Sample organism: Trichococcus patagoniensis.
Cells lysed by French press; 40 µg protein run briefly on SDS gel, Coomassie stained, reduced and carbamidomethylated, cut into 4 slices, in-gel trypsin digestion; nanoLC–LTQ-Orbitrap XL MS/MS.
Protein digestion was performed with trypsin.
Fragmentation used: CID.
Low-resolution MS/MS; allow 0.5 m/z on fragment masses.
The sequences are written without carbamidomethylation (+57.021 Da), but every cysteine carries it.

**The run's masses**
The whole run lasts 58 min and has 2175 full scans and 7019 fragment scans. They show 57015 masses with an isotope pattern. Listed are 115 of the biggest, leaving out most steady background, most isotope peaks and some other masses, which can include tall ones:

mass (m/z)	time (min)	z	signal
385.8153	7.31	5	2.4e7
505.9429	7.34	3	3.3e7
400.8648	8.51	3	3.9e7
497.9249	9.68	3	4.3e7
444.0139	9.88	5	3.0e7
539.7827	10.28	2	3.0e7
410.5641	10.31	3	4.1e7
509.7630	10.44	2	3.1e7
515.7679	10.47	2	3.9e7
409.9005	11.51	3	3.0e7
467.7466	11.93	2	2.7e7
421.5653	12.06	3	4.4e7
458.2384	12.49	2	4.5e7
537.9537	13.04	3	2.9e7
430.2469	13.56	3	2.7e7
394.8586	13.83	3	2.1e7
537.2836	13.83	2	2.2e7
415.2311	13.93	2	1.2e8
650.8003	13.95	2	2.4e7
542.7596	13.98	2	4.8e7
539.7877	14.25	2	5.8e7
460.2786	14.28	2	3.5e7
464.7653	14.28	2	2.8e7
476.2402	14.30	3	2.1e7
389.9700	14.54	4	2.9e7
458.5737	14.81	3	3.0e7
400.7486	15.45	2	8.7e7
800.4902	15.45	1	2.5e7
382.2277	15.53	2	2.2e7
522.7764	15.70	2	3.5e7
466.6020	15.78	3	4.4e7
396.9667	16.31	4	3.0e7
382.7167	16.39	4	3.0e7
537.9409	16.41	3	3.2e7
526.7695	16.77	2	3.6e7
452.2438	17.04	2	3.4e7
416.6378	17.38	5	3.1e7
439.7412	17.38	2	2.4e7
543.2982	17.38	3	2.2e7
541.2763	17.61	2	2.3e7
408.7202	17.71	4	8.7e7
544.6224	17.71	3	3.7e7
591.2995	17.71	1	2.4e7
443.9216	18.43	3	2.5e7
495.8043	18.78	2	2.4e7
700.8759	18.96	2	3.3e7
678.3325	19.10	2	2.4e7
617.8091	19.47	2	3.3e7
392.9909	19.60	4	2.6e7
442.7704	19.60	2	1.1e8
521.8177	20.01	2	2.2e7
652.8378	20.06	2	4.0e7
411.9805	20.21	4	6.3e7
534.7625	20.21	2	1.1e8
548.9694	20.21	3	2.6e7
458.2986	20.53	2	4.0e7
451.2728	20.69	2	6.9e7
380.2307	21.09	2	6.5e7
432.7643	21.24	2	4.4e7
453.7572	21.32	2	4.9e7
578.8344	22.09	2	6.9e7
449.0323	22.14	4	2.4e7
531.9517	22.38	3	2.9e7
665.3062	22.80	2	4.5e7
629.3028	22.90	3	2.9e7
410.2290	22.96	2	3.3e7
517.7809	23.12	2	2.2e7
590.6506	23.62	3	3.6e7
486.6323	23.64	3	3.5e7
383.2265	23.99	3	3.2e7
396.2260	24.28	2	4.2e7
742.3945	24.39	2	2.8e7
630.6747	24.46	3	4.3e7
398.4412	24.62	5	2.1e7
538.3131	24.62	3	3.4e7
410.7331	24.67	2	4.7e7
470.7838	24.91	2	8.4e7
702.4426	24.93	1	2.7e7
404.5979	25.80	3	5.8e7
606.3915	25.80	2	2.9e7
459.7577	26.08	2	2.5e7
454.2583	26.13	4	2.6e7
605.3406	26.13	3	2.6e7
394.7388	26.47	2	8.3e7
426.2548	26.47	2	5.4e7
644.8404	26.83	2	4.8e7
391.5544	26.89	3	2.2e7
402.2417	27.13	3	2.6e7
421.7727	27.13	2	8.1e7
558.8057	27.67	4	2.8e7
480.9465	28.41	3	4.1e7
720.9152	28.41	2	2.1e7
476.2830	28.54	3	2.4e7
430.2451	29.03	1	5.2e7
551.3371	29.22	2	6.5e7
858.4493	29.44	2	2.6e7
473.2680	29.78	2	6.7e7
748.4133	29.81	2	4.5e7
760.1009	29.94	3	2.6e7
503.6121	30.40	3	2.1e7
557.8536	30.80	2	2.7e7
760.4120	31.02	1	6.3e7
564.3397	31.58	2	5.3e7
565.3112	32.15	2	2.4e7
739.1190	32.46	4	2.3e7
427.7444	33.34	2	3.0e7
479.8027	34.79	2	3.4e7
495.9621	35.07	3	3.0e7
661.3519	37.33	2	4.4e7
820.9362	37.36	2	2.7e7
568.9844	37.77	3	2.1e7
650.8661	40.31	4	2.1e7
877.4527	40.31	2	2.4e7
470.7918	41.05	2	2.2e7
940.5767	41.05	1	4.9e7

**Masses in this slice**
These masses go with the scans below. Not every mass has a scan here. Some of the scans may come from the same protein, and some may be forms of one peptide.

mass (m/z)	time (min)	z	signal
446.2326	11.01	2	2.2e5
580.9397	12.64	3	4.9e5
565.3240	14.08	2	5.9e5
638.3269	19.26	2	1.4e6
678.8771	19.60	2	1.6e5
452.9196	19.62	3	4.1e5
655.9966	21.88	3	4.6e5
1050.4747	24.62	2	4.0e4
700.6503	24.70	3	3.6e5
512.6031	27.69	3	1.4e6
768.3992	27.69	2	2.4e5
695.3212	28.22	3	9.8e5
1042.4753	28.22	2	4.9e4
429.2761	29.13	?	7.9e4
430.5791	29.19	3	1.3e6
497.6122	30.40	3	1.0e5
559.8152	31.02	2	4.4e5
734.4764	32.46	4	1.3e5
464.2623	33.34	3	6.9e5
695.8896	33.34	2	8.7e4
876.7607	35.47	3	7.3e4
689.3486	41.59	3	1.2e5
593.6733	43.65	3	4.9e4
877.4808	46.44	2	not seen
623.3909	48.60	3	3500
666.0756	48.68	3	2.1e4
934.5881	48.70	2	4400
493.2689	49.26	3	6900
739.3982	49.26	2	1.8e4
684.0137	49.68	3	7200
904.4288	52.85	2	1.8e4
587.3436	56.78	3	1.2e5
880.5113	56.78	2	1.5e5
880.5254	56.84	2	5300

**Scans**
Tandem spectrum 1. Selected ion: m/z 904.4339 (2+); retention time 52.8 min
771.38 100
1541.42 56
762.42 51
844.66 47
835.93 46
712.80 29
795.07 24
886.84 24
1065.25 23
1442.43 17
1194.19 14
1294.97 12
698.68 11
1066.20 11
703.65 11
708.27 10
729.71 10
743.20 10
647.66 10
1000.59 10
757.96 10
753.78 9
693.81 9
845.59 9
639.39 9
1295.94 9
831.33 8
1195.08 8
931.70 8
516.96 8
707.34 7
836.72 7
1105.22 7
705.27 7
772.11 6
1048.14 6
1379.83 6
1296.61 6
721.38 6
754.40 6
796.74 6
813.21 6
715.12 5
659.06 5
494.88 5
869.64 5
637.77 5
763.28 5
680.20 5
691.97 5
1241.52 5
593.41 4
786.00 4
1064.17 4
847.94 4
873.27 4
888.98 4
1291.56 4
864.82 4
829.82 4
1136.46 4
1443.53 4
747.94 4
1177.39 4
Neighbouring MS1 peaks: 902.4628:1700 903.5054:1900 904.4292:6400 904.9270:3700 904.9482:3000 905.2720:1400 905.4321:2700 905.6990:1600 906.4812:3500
Likeliest peptide: TNGEDGVAHAIETFVFT
Reliability: high
Runners-up: none found
Fragment assignments:
y6	743.20
y12	1291.56
y13++	703.65
y15++	796.74
b5	516.96
b11	1065.25
b12	1194.19
b14	1442.43
b15	1541.42
b15++	771.38
b12-NH3	1177.39
b16-H2O++	835.93
b16++ or y16-H2O++	844.66
b11 M+1	1066.20
b12 M+1	1195.08
b14 M+1	1443.53

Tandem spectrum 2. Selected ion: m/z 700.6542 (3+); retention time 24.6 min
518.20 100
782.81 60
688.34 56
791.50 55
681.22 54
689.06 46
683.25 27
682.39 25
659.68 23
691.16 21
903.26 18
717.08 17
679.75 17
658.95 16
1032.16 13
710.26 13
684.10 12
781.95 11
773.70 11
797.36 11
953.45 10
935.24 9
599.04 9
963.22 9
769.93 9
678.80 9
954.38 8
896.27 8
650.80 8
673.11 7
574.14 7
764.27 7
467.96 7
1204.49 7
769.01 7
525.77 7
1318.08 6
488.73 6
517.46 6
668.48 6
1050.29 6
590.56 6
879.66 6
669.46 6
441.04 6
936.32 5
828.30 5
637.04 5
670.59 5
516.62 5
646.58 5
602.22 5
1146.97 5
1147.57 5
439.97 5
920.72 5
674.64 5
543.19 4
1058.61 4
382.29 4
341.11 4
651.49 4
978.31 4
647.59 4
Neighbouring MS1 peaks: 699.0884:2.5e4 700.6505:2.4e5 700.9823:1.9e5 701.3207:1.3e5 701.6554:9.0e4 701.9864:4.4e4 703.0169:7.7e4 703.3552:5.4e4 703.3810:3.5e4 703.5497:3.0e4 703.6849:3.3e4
Likeliest peptide: GSSEKVEWEDGNTYPM(+15.99)VR
Reliability: high
Runners-up: none found
Fragment assignments:
y4	518.20
y5	681.22
y5++	341.11
y7	896.27
y8	953.45
y10++	599.04
y16++	978.31
b7	717.08
b8	903.26
b9	1032.16
b9++	516.62
b10	1147.57
b10++	574.14
b11	1204.49
b12++	659.68
b13++	710.26
b14++	791.50
b17++	963.22
y6-H2O	764.27
y11-H2O++	683.25
y13-H2O++	797.36
b14-H2O++	782.81
y8-H2O or y15++	935.24
y5 M+1	682.39

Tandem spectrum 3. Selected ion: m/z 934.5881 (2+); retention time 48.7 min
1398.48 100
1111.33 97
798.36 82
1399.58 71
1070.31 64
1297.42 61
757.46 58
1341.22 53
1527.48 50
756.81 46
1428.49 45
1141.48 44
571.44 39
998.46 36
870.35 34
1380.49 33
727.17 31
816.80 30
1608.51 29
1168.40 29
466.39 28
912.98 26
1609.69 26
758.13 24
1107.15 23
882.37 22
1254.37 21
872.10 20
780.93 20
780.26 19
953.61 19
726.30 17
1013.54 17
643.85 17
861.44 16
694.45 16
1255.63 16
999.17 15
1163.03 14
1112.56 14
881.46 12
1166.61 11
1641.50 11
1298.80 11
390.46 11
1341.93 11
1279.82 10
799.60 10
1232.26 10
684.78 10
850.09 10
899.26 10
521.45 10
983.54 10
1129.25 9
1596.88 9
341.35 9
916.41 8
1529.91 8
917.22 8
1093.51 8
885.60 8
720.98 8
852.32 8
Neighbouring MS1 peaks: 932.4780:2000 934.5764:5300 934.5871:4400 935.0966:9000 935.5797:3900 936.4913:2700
Likeliest peptide: VKIVSSIASLIGETPIIK
Reliability: high
Runners-up: none found
Fragment assignments:
y8	870.35
y9	983.54
y10	1070.31
y11	1141.48
y12	1254.37
y14	1428.49
y15	1527.48
b7	727.17
b8	798.36
b10	998.46
b11	1111.33
b12	1168.40
b13	1297.42
b14	1398.48
b16	1608.51
b17++	861.44
b8-H2O	780.26
b11-H2O	1093.51
b14-H2O	1380.49
y11++ or y5	571.44
b14 M+1	1399.58
b16 M+1	1609.69

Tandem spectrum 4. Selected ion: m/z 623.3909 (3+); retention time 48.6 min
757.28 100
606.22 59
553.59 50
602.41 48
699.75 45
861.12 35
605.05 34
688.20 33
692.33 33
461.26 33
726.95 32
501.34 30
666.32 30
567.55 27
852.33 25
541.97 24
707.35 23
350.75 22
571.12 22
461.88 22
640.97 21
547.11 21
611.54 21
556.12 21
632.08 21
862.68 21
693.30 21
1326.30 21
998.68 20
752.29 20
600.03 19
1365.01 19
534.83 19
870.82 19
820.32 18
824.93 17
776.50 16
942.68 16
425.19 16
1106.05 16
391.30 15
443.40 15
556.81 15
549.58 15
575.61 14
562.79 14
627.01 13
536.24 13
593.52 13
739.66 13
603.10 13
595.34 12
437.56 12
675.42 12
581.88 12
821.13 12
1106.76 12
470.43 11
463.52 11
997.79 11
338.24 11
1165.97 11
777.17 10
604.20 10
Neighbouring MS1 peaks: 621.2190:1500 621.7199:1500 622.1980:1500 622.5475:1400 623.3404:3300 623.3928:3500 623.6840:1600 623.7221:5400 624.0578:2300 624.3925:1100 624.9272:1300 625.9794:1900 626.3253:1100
Likeliest peptide: VKIVSSIASLIGETPIIK
Reliability: high
Runners-up: none found
Fragment assignments:
y4	470.43
y6++	350.75
y7	757.28
y10++	536.24
b9++	443.40
b10	998.68
b11++	556.81
b14++	699.75

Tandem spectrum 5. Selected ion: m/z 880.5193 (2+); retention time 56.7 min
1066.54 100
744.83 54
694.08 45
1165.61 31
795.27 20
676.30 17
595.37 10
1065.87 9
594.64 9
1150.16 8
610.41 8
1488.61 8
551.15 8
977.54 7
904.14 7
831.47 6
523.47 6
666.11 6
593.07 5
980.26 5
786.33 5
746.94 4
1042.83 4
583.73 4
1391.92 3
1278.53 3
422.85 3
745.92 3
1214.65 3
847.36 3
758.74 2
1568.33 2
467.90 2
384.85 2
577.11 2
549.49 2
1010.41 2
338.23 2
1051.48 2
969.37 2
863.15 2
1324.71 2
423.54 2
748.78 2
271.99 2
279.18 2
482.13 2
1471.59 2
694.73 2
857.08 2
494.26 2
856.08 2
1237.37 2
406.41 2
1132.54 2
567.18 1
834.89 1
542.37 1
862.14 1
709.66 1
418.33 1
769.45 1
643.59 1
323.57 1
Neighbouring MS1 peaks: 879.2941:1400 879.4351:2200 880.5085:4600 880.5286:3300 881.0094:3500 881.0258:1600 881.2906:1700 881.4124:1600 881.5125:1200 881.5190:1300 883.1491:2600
Likeliest peptide: AVTPILVPLFVSSFNR
Reliability: high
Runners-up: none found
Fragment assignments:
y4	523.47
y5	610.41
y9	1066.54
y10	1165.61
y11	1278.53
y12	1391.92
y13++	744.83
y14++	795.27
b6	595.37
b7	694.08
b7-H2O	676.30

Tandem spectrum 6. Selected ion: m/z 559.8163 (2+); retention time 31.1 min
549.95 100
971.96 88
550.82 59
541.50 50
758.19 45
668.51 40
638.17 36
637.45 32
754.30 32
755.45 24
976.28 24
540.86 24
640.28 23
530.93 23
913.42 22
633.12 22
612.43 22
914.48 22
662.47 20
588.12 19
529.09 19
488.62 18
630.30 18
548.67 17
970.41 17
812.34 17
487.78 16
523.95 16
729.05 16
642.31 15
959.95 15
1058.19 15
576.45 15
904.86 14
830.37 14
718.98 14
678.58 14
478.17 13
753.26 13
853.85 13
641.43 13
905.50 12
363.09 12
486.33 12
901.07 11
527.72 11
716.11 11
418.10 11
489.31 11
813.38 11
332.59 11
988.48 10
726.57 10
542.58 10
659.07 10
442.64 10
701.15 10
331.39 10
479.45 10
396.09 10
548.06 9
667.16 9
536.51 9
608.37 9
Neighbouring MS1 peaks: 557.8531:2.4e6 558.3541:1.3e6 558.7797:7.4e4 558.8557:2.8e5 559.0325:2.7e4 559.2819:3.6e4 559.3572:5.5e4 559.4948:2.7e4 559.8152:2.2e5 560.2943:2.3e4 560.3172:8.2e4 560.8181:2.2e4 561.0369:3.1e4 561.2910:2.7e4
Likeliest peptide: AAAFQVLEAAK
Reliability: high
Runners-up: none found
Fragment assignments:
y4	418.10
y5	530.93
y6	630.30
y7	758.19
y8	905.50
y9	976.28
b6	588.12
b7	701.15
b8	830.37

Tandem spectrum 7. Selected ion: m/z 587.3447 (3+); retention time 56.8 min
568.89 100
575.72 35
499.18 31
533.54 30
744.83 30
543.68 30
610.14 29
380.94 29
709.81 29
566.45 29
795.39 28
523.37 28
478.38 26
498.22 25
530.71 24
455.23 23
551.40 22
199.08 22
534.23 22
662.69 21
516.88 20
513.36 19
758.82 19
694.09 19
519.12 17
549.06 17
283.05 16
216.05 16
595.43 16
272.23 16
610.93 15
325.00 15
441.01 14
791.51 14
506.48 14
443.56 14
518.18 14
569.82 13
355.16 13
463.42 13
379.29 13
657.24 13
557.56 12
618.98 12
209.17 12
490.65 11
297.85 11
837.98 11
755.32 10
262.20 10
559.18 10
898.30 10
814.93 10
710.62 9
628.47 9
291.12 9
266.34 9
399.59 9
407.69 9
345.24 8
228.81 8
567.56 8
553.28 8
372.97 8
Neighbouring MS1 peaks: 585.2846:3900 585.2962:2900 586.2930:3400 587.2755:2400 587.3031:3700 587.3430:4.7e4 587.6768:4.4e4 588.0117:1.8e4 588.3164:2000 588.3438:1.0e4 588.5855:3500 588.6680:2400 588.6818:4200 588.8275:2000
Same neutral mass as scan 5, in a different charge state and at about the same time. Recurring here: that scan's b6, y4, y5, y13++ and y14++.
Likeliest peptide: AVTPILVPLFVSSFNR
Reliability: high
Runners-up: none found
Fragment assignments:
y4	523.37
y5	610.14
y9++	533.54
y13++	744.83
y14++	795.39
b3	272.23
b6	595.43
b8	791.51
b11++	575.72

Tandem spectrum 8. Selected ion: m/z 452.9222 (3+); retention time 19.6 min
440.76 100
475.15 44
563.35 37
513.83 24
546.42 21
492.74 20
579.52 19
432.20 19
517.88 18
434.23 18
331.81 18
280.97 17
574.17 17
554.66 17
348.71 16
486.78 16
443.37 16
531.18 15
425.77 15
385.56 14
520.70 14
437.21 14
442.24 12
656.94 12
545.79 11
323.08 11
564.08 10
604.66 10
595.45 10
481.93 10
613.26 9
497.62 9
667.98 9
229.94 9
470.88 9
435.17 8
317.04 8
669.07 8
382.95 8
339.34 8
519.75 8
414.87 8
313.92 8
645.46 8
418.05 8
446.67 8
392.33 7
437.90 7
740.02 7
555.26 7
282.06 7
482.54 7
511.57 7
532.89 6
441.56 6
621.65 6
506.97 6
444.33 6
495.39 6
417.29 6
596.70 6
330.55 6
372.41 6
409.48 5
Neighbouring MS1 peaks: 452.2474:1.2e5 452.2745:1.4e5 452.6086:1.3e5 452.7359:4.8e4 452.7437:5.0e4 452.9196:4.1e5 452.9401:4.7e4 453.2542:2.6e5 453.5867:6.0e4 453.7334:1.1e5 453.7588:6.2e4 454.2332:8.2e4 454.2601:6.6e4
Likeliest peptide: SGHVITTSSVAGLK
Reliability: fairly high
Runners-up: none found
Fragment assignments:
y3	317.04
y6	574.17
y9++	432.20
b6	595.45
b7++	348.71
b8++	392.33
b11++	520.70

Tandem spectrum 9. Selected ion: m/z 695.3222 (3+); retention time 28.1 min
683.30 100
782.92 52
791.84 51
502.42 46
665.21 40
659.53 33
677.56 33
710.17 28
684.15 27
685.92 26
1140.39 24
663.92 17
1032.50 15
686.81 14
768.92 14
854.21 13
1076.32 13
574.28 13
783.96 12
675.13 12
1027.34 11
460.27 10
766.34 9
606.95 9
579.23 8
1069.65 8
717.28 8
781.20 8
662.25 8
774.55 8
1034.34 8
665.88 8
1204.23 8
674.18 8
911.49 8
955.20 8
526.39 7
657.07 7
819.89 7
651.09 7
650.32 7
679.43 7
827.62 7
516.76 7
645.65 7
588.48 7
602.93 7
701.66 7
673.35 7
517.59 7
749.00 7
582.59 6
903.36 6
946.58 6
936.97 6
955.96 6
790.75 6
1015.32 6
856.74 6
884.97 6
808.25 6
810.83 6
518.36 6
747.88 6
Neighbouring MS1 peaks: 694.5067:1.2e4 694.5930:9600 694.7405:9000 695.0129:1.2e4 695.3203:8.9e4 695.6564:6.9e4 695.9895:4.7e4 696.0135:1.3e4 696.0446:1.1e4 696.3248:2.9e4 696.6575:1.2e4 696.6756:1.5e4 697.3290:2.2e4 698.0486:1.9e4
Compared with scan 2, this peptide measures about 16.00 Da lighter. Shared peaks include that scan's b7, b8, b9, b9++, b10++, b12++, b13++ and b14++. Shifted by that mass: scan 2's y4 to 502.42, y5 to 665.21.
Likeliest peptide: GSSEKVEWEDGNTYPMVR
Reliability: high
Runners-up: none found
Fragment assignments:
y4	502.42
y5	665.21
y6	766.34
y12++	749.00
b6	588.48
b7	717.28
b8	903.36
b9	1032.50
b9++	516.76
b10++	574.28
b11++	602.93
b12++	659.53
b13++	710.17
b14++	791.84
b14-H2O++	782.92

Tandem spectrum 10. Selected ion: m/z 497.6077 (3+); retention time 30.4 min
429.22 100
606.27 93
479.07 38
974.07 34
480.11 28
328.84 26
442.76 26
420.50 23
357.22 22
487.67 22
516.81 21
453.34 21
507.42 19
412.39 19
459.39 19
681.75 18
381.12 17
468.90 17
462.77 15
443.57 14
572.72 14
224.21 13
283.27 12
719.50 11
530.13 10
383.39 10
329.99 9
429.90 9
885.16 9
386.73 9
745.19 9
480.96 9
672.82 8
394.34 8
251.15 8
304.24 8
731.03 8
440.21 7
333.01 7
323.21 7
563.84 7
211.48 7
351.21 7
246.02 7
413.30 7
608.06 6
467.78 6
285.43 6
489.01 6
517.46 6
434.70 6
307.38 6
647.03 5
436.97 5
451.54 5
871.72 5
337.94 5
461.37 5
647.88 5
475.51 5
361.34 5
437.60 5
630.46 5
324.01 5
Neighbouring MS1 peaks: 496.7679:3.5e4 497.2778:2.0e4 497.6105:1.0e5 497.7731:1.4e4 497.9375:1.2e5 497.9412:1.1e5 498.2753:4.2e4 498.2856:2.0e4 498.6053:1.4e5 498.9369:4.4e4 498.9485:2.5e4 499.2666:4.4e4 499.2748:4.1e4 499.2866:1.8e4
Likeliest peptide: no confident match

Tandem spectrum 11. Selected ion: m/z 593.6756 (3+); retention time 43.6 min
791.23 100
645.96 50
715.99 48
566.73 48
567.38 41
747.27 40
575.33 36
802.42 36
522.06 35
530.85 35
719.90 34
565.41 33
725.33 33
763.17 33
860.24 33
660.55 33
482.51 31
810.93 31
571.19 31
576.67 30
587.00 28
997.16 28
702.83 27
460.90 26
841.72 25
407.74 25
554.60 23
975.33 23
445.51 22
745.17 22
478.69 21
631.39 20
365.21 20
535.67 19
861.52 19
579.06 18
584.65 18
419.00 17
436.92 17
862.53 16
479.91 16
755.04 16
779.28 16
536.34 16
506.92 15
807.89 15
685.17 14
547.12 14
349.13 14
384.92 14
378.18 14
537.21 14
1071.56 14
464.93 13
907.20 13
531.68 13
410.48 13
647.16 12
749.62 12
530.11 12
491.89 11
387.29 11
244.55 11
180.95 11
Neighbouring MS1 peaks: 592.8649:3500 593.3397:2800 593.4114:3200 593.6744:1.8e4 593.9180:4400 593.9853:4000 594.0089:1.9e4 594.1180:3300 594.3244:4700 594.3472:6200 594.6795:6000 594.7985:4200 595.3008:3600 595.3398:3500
Likeliest peptide: SATDRDTLKALTVLFK
Reliability: low
Runners-up: none found
Fragment assignments:
y7	791.23
y10++	567.38
y12++	702.83
y14++	810.93
b5	530.85
b6	645.96
b7	747.27
b8	860.24
b10++	530.11
b11++	587.00
b15-H2O++	807.89
b5 M+1	531.68
b6 M+1	647.16

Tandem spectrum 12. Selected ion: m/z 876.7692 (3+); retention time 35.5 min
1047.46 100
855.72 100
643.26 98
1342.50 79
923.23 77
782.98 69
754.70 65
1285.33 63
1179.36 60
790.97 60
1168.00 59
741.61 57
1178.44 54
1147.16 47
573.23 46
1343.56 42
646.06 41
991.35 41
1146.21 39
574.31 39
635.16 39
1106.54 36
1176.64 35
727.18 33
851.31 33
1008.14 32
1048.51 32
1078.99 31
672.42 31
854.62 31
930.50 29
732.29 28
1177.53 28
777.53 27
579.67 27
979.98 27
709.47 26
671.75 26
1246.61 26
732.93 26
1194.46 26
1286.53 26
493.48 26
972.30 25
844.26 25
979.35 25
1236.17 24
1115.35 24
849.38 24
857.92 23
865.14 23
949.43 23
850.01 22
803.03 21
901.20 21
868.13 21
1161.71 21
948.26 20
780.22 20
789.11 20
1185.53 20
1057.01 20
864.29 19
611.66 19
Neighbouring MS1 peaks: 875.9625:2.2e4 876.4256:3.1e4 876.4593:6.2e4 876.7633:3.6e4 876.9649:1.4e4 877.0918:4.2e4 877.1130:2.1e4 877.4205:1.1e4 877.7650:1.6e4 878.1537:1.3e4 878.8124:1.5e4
Likeliest peptide: M(+15.99)KQEIHPNYQPVVFMDTTTGFK via the M+1 peak
Reliability: fairly high
Runners-up: none found
Fragment assignments:
y10	1146.21
y12	1342.50
y12++	671.75
y16++	923.23
y17++	991.35
y20++	1176.64
b5	646.06
b6	782.98
b10	1285.33
b10++	643.26
b12++	741.61
b13++	790.97
b14++	864.29
b12-H2O++	732.29
y12 M+1	1343.56

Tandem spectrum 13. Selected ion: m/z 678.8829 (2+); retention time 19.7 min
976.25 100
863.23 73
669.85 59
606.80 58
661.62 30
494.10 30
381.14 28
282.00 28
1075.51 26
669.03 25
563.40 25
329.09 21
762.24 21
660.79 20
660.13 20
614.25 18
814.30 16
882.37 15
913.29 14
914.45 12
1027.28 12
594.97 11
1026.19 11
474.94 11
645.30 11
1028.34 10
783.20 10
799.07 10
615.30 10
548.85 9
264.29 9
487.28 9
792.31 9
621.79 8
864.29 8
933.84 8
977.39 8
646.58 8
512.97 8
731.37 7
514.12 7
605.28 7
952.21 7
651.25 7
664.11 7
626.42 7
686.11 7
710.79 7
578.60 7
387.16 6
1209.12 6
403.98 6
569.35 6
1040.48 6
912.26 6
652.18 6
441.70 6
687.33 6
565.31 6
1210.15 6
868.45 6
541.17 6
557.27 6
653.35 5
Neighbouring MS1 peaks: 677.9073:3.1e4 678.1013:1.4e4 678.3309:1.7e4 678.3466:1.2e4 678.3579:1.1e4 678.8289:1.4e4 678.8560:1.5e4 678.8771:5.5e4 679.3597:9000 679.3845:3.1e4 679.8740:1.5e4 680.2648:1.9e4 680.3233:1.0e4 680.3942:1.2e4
Likeliest peptide: SGHVITTSSVAGLK
Reliability: high
Runners-up: none found
Fragment assignments:
y5	487.28
y7	661.62
y8	762.24
y9	863.23
y10	976.25
y11	1075.51
y12++	606.80
b3	282.00
b4	381.14
b5	494.10
b6	594.97
b8	783.20
b11	1040.48
y6-NH3	557.27
precursor-H2O++	669.85
y9 M+1	864.29
y10 M+1	977.39

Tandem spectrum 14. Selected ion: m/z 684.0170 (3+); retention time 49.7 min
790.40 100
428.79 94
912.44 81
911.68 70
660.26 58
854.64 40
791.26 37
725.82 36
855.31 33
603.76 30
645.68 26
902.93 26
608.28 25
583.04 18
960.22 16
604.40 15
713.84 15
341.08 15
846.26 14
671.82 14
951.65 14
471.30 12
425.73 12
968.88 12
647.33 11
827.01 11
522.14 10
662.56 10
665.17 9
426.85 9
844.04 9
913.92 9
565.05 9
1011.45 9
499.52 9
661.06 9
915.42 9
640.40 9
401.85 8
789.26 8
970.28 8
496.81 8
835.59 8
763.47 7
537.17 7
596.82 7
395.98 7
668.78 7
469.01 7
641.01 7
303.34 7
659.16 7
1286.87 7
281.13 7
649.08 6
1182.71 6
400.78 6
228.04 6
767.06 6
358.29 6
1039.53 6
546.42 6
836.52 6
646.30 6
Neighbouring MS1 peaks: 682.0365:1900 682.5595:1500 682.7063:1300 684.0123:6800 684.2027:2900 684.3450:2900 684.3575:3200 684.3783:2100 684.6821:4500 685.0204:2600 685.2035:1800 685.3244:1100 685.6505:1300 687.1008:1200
Likeliest peptide: GGLNEEMLYQIGEALEKR
Reliability: high
Runners-up: none found
Fragment assignments:
y2	303.34
y7++	401.85
y8	915.42
y9++	522.14
y10++	603.76
y11++	660.26
y12++	725.82
y13++	790.40
y14++	854.64
y15++	912.44
y16++	968.88
y16+++	646.30
y17+++	665.17
b3	228.04
b5	471.30
y15-H2O++	902.93

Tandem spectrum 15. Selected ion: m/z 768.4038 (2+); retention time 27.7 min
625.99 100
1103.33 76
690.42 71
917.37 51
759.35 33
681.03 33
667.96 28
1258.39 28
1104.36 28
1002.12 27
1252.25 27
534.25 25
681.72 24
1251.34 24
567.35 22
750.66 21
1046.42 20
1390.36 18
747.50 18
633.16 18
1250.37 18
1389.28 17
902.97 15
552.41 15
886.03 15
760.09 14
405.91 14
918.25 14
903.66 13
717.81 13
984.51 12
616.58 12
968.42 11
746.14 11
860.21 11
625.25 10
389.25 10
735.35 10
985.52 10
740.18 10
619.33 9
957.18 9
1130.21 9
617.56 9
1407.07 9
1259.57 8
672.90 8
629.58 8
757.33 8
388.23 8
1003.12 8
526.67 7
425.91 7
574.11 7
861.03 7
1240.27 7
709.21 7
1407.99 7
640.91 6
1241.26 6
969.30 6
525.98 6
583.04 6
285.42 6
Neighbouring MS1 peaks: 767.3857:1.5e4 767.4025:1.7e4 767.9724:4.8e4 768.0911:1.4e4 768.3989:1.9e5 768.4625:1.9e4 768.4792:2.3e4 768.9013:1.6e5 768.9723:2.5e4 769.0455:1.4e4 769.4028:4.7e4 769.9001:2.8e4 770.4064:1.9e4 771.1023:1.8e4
Likeliest peptide: GVEFGEGNIVKQMK
Reliability: high
Runners-up: none found
Fragment assignments:
y3	405.91
y4	534.25
y5	633.16
y6	746.14
y7	860.21
y8	917.37
y9	1046.42
y10	1103.33
y10++	552.41
y11	1250.37
y11++	625.99
y12++	690.42
b10	1002.12
b11	1130.21
b12	1258.39
b12++	629.58
b13	1389.28
y12-H2O++	681.03
b9-NH3	886.03
b12-H2O	1240.27
precursor-H2O++	759.35
y7 M+1	861.03
y8 M+1	918.25
b10 M+1	1003.12
y10 M+1	1104.36
b12 M+1	1259.57
b13 M+1	1390.36

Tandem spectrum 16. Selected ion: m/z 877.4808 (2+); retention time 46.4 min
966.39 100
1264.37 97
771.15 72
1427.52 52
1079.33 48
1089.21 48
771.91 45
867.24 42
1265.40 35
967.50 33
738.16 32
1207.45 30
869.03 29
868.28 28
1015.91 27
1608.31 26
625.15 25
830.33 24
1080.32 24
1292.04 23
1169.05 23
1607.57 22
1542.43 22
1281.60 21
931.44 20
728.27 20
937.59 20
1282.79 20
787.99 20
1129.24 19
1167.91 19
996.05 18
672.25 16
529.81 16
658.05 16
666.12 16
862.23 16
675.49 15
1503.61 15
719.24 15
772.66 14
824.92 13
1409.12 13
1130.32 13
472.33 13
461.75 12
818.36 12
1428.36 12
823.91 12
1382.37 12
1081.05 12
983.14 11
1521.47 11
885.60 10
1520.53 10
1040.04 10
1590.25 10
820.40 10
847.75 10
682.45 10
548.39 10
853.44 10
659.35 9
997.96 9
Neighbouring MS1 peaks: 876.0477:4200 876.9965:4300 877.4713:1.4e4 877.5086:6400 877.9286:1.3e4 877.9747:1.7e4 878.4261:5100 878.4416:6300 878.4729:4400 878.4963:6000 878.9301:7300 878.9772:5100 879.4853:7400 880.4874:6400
Likeliest peptide: VLNYGQIVELYDLSK
Reliability: high
Runners-up: none found
Fragment assignments:
y5	625.15
y6	738.16
y7	867.24
y8	966.39
y9	1079.33
y10	1207.45
y11	1264.37
y12	1427.52
b10	1129.24
b13	1520.53
b14	1607.57
b6-NH3	658.05
b13-NH3	1503.61
y13++ or b7-NH3	771.15
y8 M+1	967.50
y9 M+1	1080.32
b10 M+1	1130.32
y11 M+1	1265.40
y12 M+1	1428.36
b13 M+1	1521.47

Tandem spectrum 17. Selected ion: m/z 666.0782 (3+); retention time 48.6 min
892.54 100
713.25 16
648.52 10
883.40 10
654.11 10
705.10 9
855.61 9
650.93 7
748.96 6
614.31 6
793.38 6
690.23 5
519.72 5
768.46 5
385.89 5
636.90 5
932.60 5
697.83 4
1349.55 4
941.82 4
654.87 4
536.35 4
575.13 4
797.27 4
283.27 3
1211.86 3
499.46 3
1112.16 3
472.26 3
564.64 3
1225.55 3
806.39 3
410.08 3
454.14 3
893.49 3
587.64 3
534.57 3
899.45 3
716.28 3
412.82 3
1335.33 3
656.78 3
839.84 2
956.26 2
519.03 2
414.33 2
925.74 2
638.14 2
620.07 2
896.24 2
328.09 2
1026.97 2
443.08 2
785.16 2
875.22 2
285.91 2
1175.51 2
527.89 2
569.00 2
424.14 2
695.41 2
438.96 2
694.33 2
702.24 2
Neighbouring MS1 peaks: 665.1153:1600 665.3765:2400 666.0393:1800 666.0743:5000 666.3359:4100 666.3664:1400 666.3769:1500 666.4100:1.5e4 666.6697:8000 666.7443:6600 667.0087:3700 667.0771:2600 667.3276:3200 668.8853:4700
Likeliest peptide: IVSSIASLIGETPIIKLNK
Reliability: fairly high
Runners-up: none found
Fragment assignments:
y13++	713.25
y14++	748.96
y17++	892.54
b18++	925.74
y17-H2O++	883.40

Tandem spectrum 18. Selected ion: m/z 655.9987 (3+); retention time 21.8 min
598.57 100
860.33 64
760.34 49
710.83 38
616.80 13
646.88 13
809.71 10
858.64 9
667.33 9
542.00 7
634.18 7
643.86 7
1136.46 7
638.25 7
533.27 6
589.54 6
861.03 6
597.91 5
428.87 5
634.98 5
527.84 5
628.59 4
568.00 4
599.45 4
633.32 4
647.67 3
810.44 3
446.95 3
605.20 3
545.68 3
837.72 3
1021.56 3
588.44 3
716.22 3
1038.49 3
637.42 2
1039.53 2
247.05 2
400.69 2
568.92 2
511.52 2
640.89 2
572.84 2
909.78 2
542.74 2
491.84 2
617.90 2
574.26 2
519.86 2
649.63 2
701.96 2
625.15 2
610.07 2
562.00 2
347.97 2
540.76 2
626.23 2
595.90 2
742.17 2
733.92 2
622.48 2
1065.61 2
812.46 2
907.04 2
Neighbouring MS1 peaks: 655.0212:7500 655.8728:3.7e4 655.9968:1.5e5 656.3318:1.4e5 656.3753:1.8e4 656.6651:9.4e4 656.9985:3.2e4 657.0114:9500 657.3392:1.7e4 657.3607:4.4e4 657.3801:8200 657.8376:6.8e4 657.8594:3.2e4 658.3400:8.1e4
Likeliest peptide: FVTVVSTGRDM(+15.99)PEQEVR
Reliability: high
Runners-up: none found
Fragment assignments:
y9++	588.44
y10++	616.80
y11++	667.33
y12++	710.83
y13++	760.34
y14++	809.71
y15++	860.33
b2	247.05
b6	633.32

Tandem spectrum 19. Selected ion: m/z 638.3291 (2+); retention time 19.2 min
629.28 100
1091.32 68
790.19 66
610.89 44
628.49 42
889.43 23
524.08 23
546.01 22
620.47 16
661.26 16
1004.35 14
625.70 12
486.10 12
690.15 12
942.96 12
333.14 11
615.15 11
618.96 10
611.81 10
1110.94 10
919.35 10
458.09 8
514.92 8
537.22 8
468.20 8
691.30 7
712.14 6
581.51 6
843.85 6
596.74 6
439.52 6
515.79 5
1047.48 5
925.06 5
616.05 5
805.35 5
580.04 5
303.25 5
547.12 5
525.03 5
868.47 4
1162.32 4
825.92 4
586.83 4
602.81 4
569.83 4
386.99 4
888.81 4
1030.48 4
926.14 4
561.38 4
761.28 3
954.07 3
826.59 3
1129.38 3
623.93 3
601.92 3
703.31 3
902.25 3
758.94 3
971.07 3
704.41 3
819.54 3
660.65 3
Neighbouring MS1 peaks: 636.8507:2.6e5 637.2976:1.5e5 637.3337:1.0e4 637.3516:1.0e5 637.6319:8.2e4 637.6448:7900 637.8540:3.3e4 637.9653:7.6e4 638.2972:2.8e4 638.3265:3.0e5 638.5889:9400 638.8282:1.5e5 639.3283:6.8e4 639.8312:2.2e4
Likeliest peptide: LASDVENDVSVK
Reliability: high
Runners-up: none found
Fragment assignments:
y3	333.14
y6	661.26
y7	790.19
y8	889.43
y9	1004.35
y10	1091.32
y10++	546.01
y11	1162.32
b4	386.99
b5	486.10
b6	615.15
b10	1030.48
b11	1129.38
b5-H2O	468.20
b7-NH3	712.14
a5	458.09
precursor-H2O++	629.28
b6 M+1	616.05

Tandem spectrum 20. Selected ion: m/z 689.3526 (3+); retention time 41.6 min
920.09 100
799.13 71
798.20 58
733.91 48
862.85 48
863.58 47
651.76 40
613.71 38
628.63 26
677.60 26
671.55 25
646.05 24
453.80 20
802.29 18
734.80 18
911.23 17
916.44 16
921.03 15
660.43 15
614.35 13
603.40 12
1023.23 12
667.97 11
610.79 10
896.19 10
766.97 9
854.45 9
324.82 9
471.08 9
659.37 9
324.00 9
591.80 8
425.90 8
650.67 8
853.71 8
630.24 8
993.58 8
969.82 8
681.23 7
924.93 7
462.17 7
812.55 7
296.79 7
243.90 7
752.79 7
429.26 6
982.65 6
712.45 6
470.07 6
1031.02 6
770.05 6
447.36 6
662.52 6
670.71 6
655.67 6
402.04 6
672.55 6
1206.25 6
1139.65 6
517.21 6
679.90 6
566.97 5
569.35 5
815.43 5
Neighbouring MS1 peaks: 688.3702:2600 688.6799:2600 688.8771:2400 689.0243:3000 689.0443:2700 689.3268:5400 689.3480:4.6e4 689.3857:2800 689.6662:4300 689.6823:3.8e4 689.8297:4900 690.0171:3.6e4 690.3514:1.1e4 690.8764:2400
Compared with scan 14, this peptide measures about 16.01 Da heavier. The peaks in common include scan 14's b5 and y11++. Moved by the same mass, divided by the ion's charge: scan 14's y12++ to 733.91, y13++ to 798.20, y14++ to 862.85, y15++ to 920.09.
Likeliest peptide: GGLNEEM(+15.99)LYQIGEALEKR
Reliability: fairly high
Runners-up: none found
Fragment assignments:
y7	802.29
y11++	660.43
y12++	733.91
y13++	798.20
y14++	862.85
y15++	920.09
y15+++	613.71
b5	471.08
b9	1023.23

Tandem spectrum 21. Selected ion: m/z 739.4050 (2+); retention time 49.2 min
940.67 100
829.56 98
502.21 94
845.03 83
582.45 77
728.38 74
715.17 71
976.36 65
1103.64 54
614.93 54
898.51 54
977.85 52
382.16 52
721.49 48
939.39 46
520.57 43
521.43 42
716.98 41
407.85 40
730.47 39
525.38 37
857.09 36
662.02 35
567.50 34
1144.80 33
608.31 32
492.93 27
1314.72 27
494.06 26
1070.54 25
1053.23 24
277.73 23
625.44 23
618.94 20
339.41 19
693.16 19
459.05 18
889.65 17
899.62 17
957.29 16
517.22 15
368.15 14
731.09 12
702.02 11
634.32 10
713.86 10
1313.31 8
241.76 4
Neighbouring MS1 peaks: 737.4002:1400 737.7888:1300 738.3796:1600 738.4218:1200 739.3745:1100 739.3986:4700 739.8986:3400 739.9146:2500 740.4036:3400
Likeliest peptide: YDEIQTIINQLK
Reliability: high
Runners-up: none found
Fragment assignments:
y4	502.21
y6	728.38
y7	829.56
y8	957.29
y9	1070.54
y11	1314.72
b3	407.85
b8	976.36
b11-H2O	1313.31
precursor-H2O++	730.47

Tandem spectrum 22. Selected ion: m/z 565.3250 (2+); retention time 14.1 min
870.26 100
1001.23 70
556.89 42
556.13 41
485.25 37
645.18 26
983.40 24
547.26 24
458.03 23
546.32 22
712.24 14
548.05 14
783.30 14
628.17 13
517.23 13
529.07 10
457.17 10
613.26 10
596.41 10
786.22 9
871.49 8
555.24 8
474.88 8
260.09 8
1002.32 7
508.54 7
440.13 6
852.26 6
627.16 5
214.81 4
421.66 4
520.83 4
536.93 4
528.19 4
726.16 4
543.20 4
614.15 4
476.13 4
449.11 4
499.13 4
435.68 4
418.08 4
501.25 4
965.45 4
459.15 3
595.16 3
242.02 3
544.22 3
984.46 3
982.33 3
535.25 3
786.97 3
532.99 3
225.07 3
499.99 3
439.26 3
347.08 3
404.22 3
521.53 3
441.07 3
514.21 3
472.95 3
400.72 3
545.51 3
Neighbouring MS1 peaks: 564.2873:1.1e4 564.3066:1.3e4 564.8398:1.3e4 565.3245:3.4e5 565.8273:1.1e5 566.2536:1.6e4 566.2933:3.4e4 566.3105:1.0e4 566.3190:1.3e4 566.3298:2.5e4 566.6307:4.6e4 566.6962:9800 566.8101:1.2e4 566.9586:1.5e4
Likeliest peptide: KMSAVQPQIK
Reliability: high
Runners-up: none found
Fragment assignments:
y4	485.25
y5	613.26
y6	712.24
y7	783.30
y9	1001.23
b3	347.08
b4	418.08
b5	517.23
b6	645.18
b9	983.40
b5-H2O	499.13
b6-H2O	627.16
b6-NH3	628.17
b9-H2O	965.45
y8 or b8	870.26
precursor-H2O++	556.13
y5 M+1	614.15
y9 M+1	1002.32

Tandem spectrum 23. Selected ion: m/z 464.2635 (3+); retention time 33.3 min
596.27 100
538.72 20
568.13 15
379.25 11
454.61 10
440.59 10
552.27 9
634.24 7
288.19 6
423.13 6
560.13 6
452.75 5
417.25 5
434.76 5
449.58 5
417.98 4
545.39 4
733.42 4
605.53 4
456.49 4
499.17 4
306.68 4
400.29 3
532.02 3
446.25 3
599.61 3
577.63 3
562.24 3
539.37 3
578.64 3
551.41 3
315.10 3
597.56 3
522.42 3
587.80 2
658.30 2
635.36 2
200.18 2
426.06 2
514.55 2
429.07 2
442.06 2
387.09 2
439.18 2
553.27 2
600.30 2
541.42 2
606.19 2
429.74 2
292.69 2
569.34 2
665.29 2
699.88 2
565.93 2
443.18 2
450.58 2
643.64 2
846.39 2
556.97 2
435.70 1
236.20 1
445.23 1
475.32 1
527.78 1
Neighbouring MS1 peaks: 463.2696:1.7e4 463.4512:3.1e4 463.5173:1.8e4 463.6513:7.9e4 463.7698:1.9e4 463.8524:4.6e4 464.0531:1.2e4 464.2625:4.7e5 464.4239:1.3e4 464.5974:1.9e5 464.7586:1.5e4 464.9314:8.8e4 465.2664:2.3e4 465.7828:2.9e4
Likeliest peptide: AKDFGDVLKEIR
Reliability: high
Runners-up: none found
Fragment assignments:
y2	288.19
y3	417.25
y4	545.39
y6++	379.25
y9++	538.72
y10++	596.27
y11+++	440.59
b2	200.18
b3	315.10
b6	634.24
b7	733.42
b8	846.39
b10++	552.27
b6 M+1	635.36

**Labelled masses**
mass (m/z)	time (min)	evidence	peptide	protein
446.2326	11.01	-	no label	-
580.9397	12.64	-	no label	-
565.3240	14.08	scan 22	KMSAVQPQIK	yidC
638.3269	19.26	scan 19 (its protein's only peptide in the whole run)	LASDVENDVSVK	Cell division protein FtsX (A0A2T5IMH6) (rests on one peptide)
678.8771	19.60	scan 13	SGHVITTSSVAGLK	NADP-dependent 3-hydroxy acid dehydrogenase YdfG (A0A2T5IIW0)
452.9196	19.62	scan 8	SGHVITTSSVAGLK	NADP-dependent 3-hydroxy acid dehydrogenase YdfG (A0A2T5IIW0)
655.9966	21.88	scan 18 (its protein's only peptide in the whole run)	FVTVVSTGRDM(+15.99)PEQEVR	Protease-4 (A0A2T5IN38) (rests on one peptide)
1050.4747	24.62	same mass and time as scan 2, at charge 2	GSSEKVEWEDGNTYPM(+15.99)VR	rpmE2
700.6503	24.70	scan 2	GSSEKVEWEDGNTYPM(+15.99)VR	rpmE2
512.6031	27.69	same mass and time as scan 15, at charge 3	GVEFGEGNIVKQMK	ecfT
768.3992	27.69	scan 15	GVEFGEGNIVKQMK	ecfT
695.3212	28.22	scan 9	GSSEKVEWEDGNTYPMVR	rpmE2
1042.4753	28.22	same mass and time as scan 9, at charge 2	GSSEKVEWEDGNTYPMVR	rpmE2
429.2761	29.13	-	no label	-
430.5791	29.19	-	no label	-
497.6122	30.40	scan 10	no label	-
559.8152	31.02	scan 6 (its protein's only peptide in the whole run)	AAAFQVLEAAK	DegV family protein with EDD domain (A0A2T5ILN1) (rests on one peptide)
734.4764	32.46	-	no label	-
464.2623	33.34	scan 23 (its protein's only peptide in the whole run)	AKDFGDVLKEIR	Helix-turn-helix protein (A0A2T5IK14) (rests on one peptide)
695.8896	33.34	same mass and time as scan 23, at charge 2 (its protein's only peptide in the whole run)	AKDFGDVLKEIR	Helix-turn-helix protein (A0A2T5IK14) (rests on one peptide)
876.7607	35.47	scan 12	M(+15.99)KQEIHPNYQPVVFMDTTTGFK via the M+1 peak	rpmE2
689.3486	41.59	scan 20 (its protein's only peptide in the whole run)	GGLNEEM(+15.99)LYQIGEALEKR	RNA-binding protein (A0A2T5IR11) (rests on one peptide)
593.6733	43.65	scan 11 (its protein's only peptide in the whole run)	SATDRDTLKALTVLFK (uncertain)	MarR family transcriptional regulator (A0A2T5IJ37), if the peptide is right (rests on one peptide)
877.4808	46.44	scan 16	VLNYGQIVELYDLSK	Sugar-phosphatase (A0A2T5IAF7)
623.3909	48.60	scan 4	VKIVSSIASLIGETPIIK	Cysteine synthase (A0A2T5IP97)
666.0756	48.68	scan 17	IVSSIASLIGETPIIKLNK	Cysteine synthase (A0A2T5IP97)
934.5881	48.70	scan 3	VKIVSSIASLIGETPIIK	Cysteine synthase (A0A2T5IP97)
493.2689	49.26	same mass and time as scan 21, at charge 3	YDEIQTIINQLK	hisG
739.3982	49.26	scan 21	YDEIQTIINQLK	hisG
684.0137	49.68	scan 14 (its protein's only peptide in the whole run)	GGLNEEMLYQIGEALEKR	RNA-binding protein (A0A2T5IR11) (rests on one peptide)
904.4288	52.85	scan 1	TNGEDGVAHAIETFVFT	Sugar-phosphatase (A0A2T5IAF7)
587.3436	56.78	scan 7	AVTPILVPLFVSSFNR	ecfT
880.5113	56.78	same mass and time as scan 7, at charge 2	AVTPILVPLFVSSFNR	ecfT
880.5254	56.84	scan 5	AVTPILVPLFVSSFNR	ecfT

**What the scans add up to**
- Scans 1 and 16: 2 peptides of Sugar-phosphatase (C8U37_12617, A0A2T5IAF7). These scans cover residues 86-100 and 254-270 of its 270 residues.
- Scans 2, 9 and 12: 2 peptides of Large ribosomal subunit protein bL31B (rpmE2, A0A2T5IF26). These scans cover residues 1-22 and 30-47 of its 87 residues.
- Scans 3, 4 and 17: 2 peptides of Cysteine synthase (C8U37_10336, A0A2T5IP97). These scans cover residues 2-22 of its 308 residues.
- Scans 5, 7 and 15: 2 peptides of Energy-coupling factor transporter transmembrane protein EcfT (ecfT, A0A2T5IHJ6). These scans cover residues 186-215 of its 265 residues.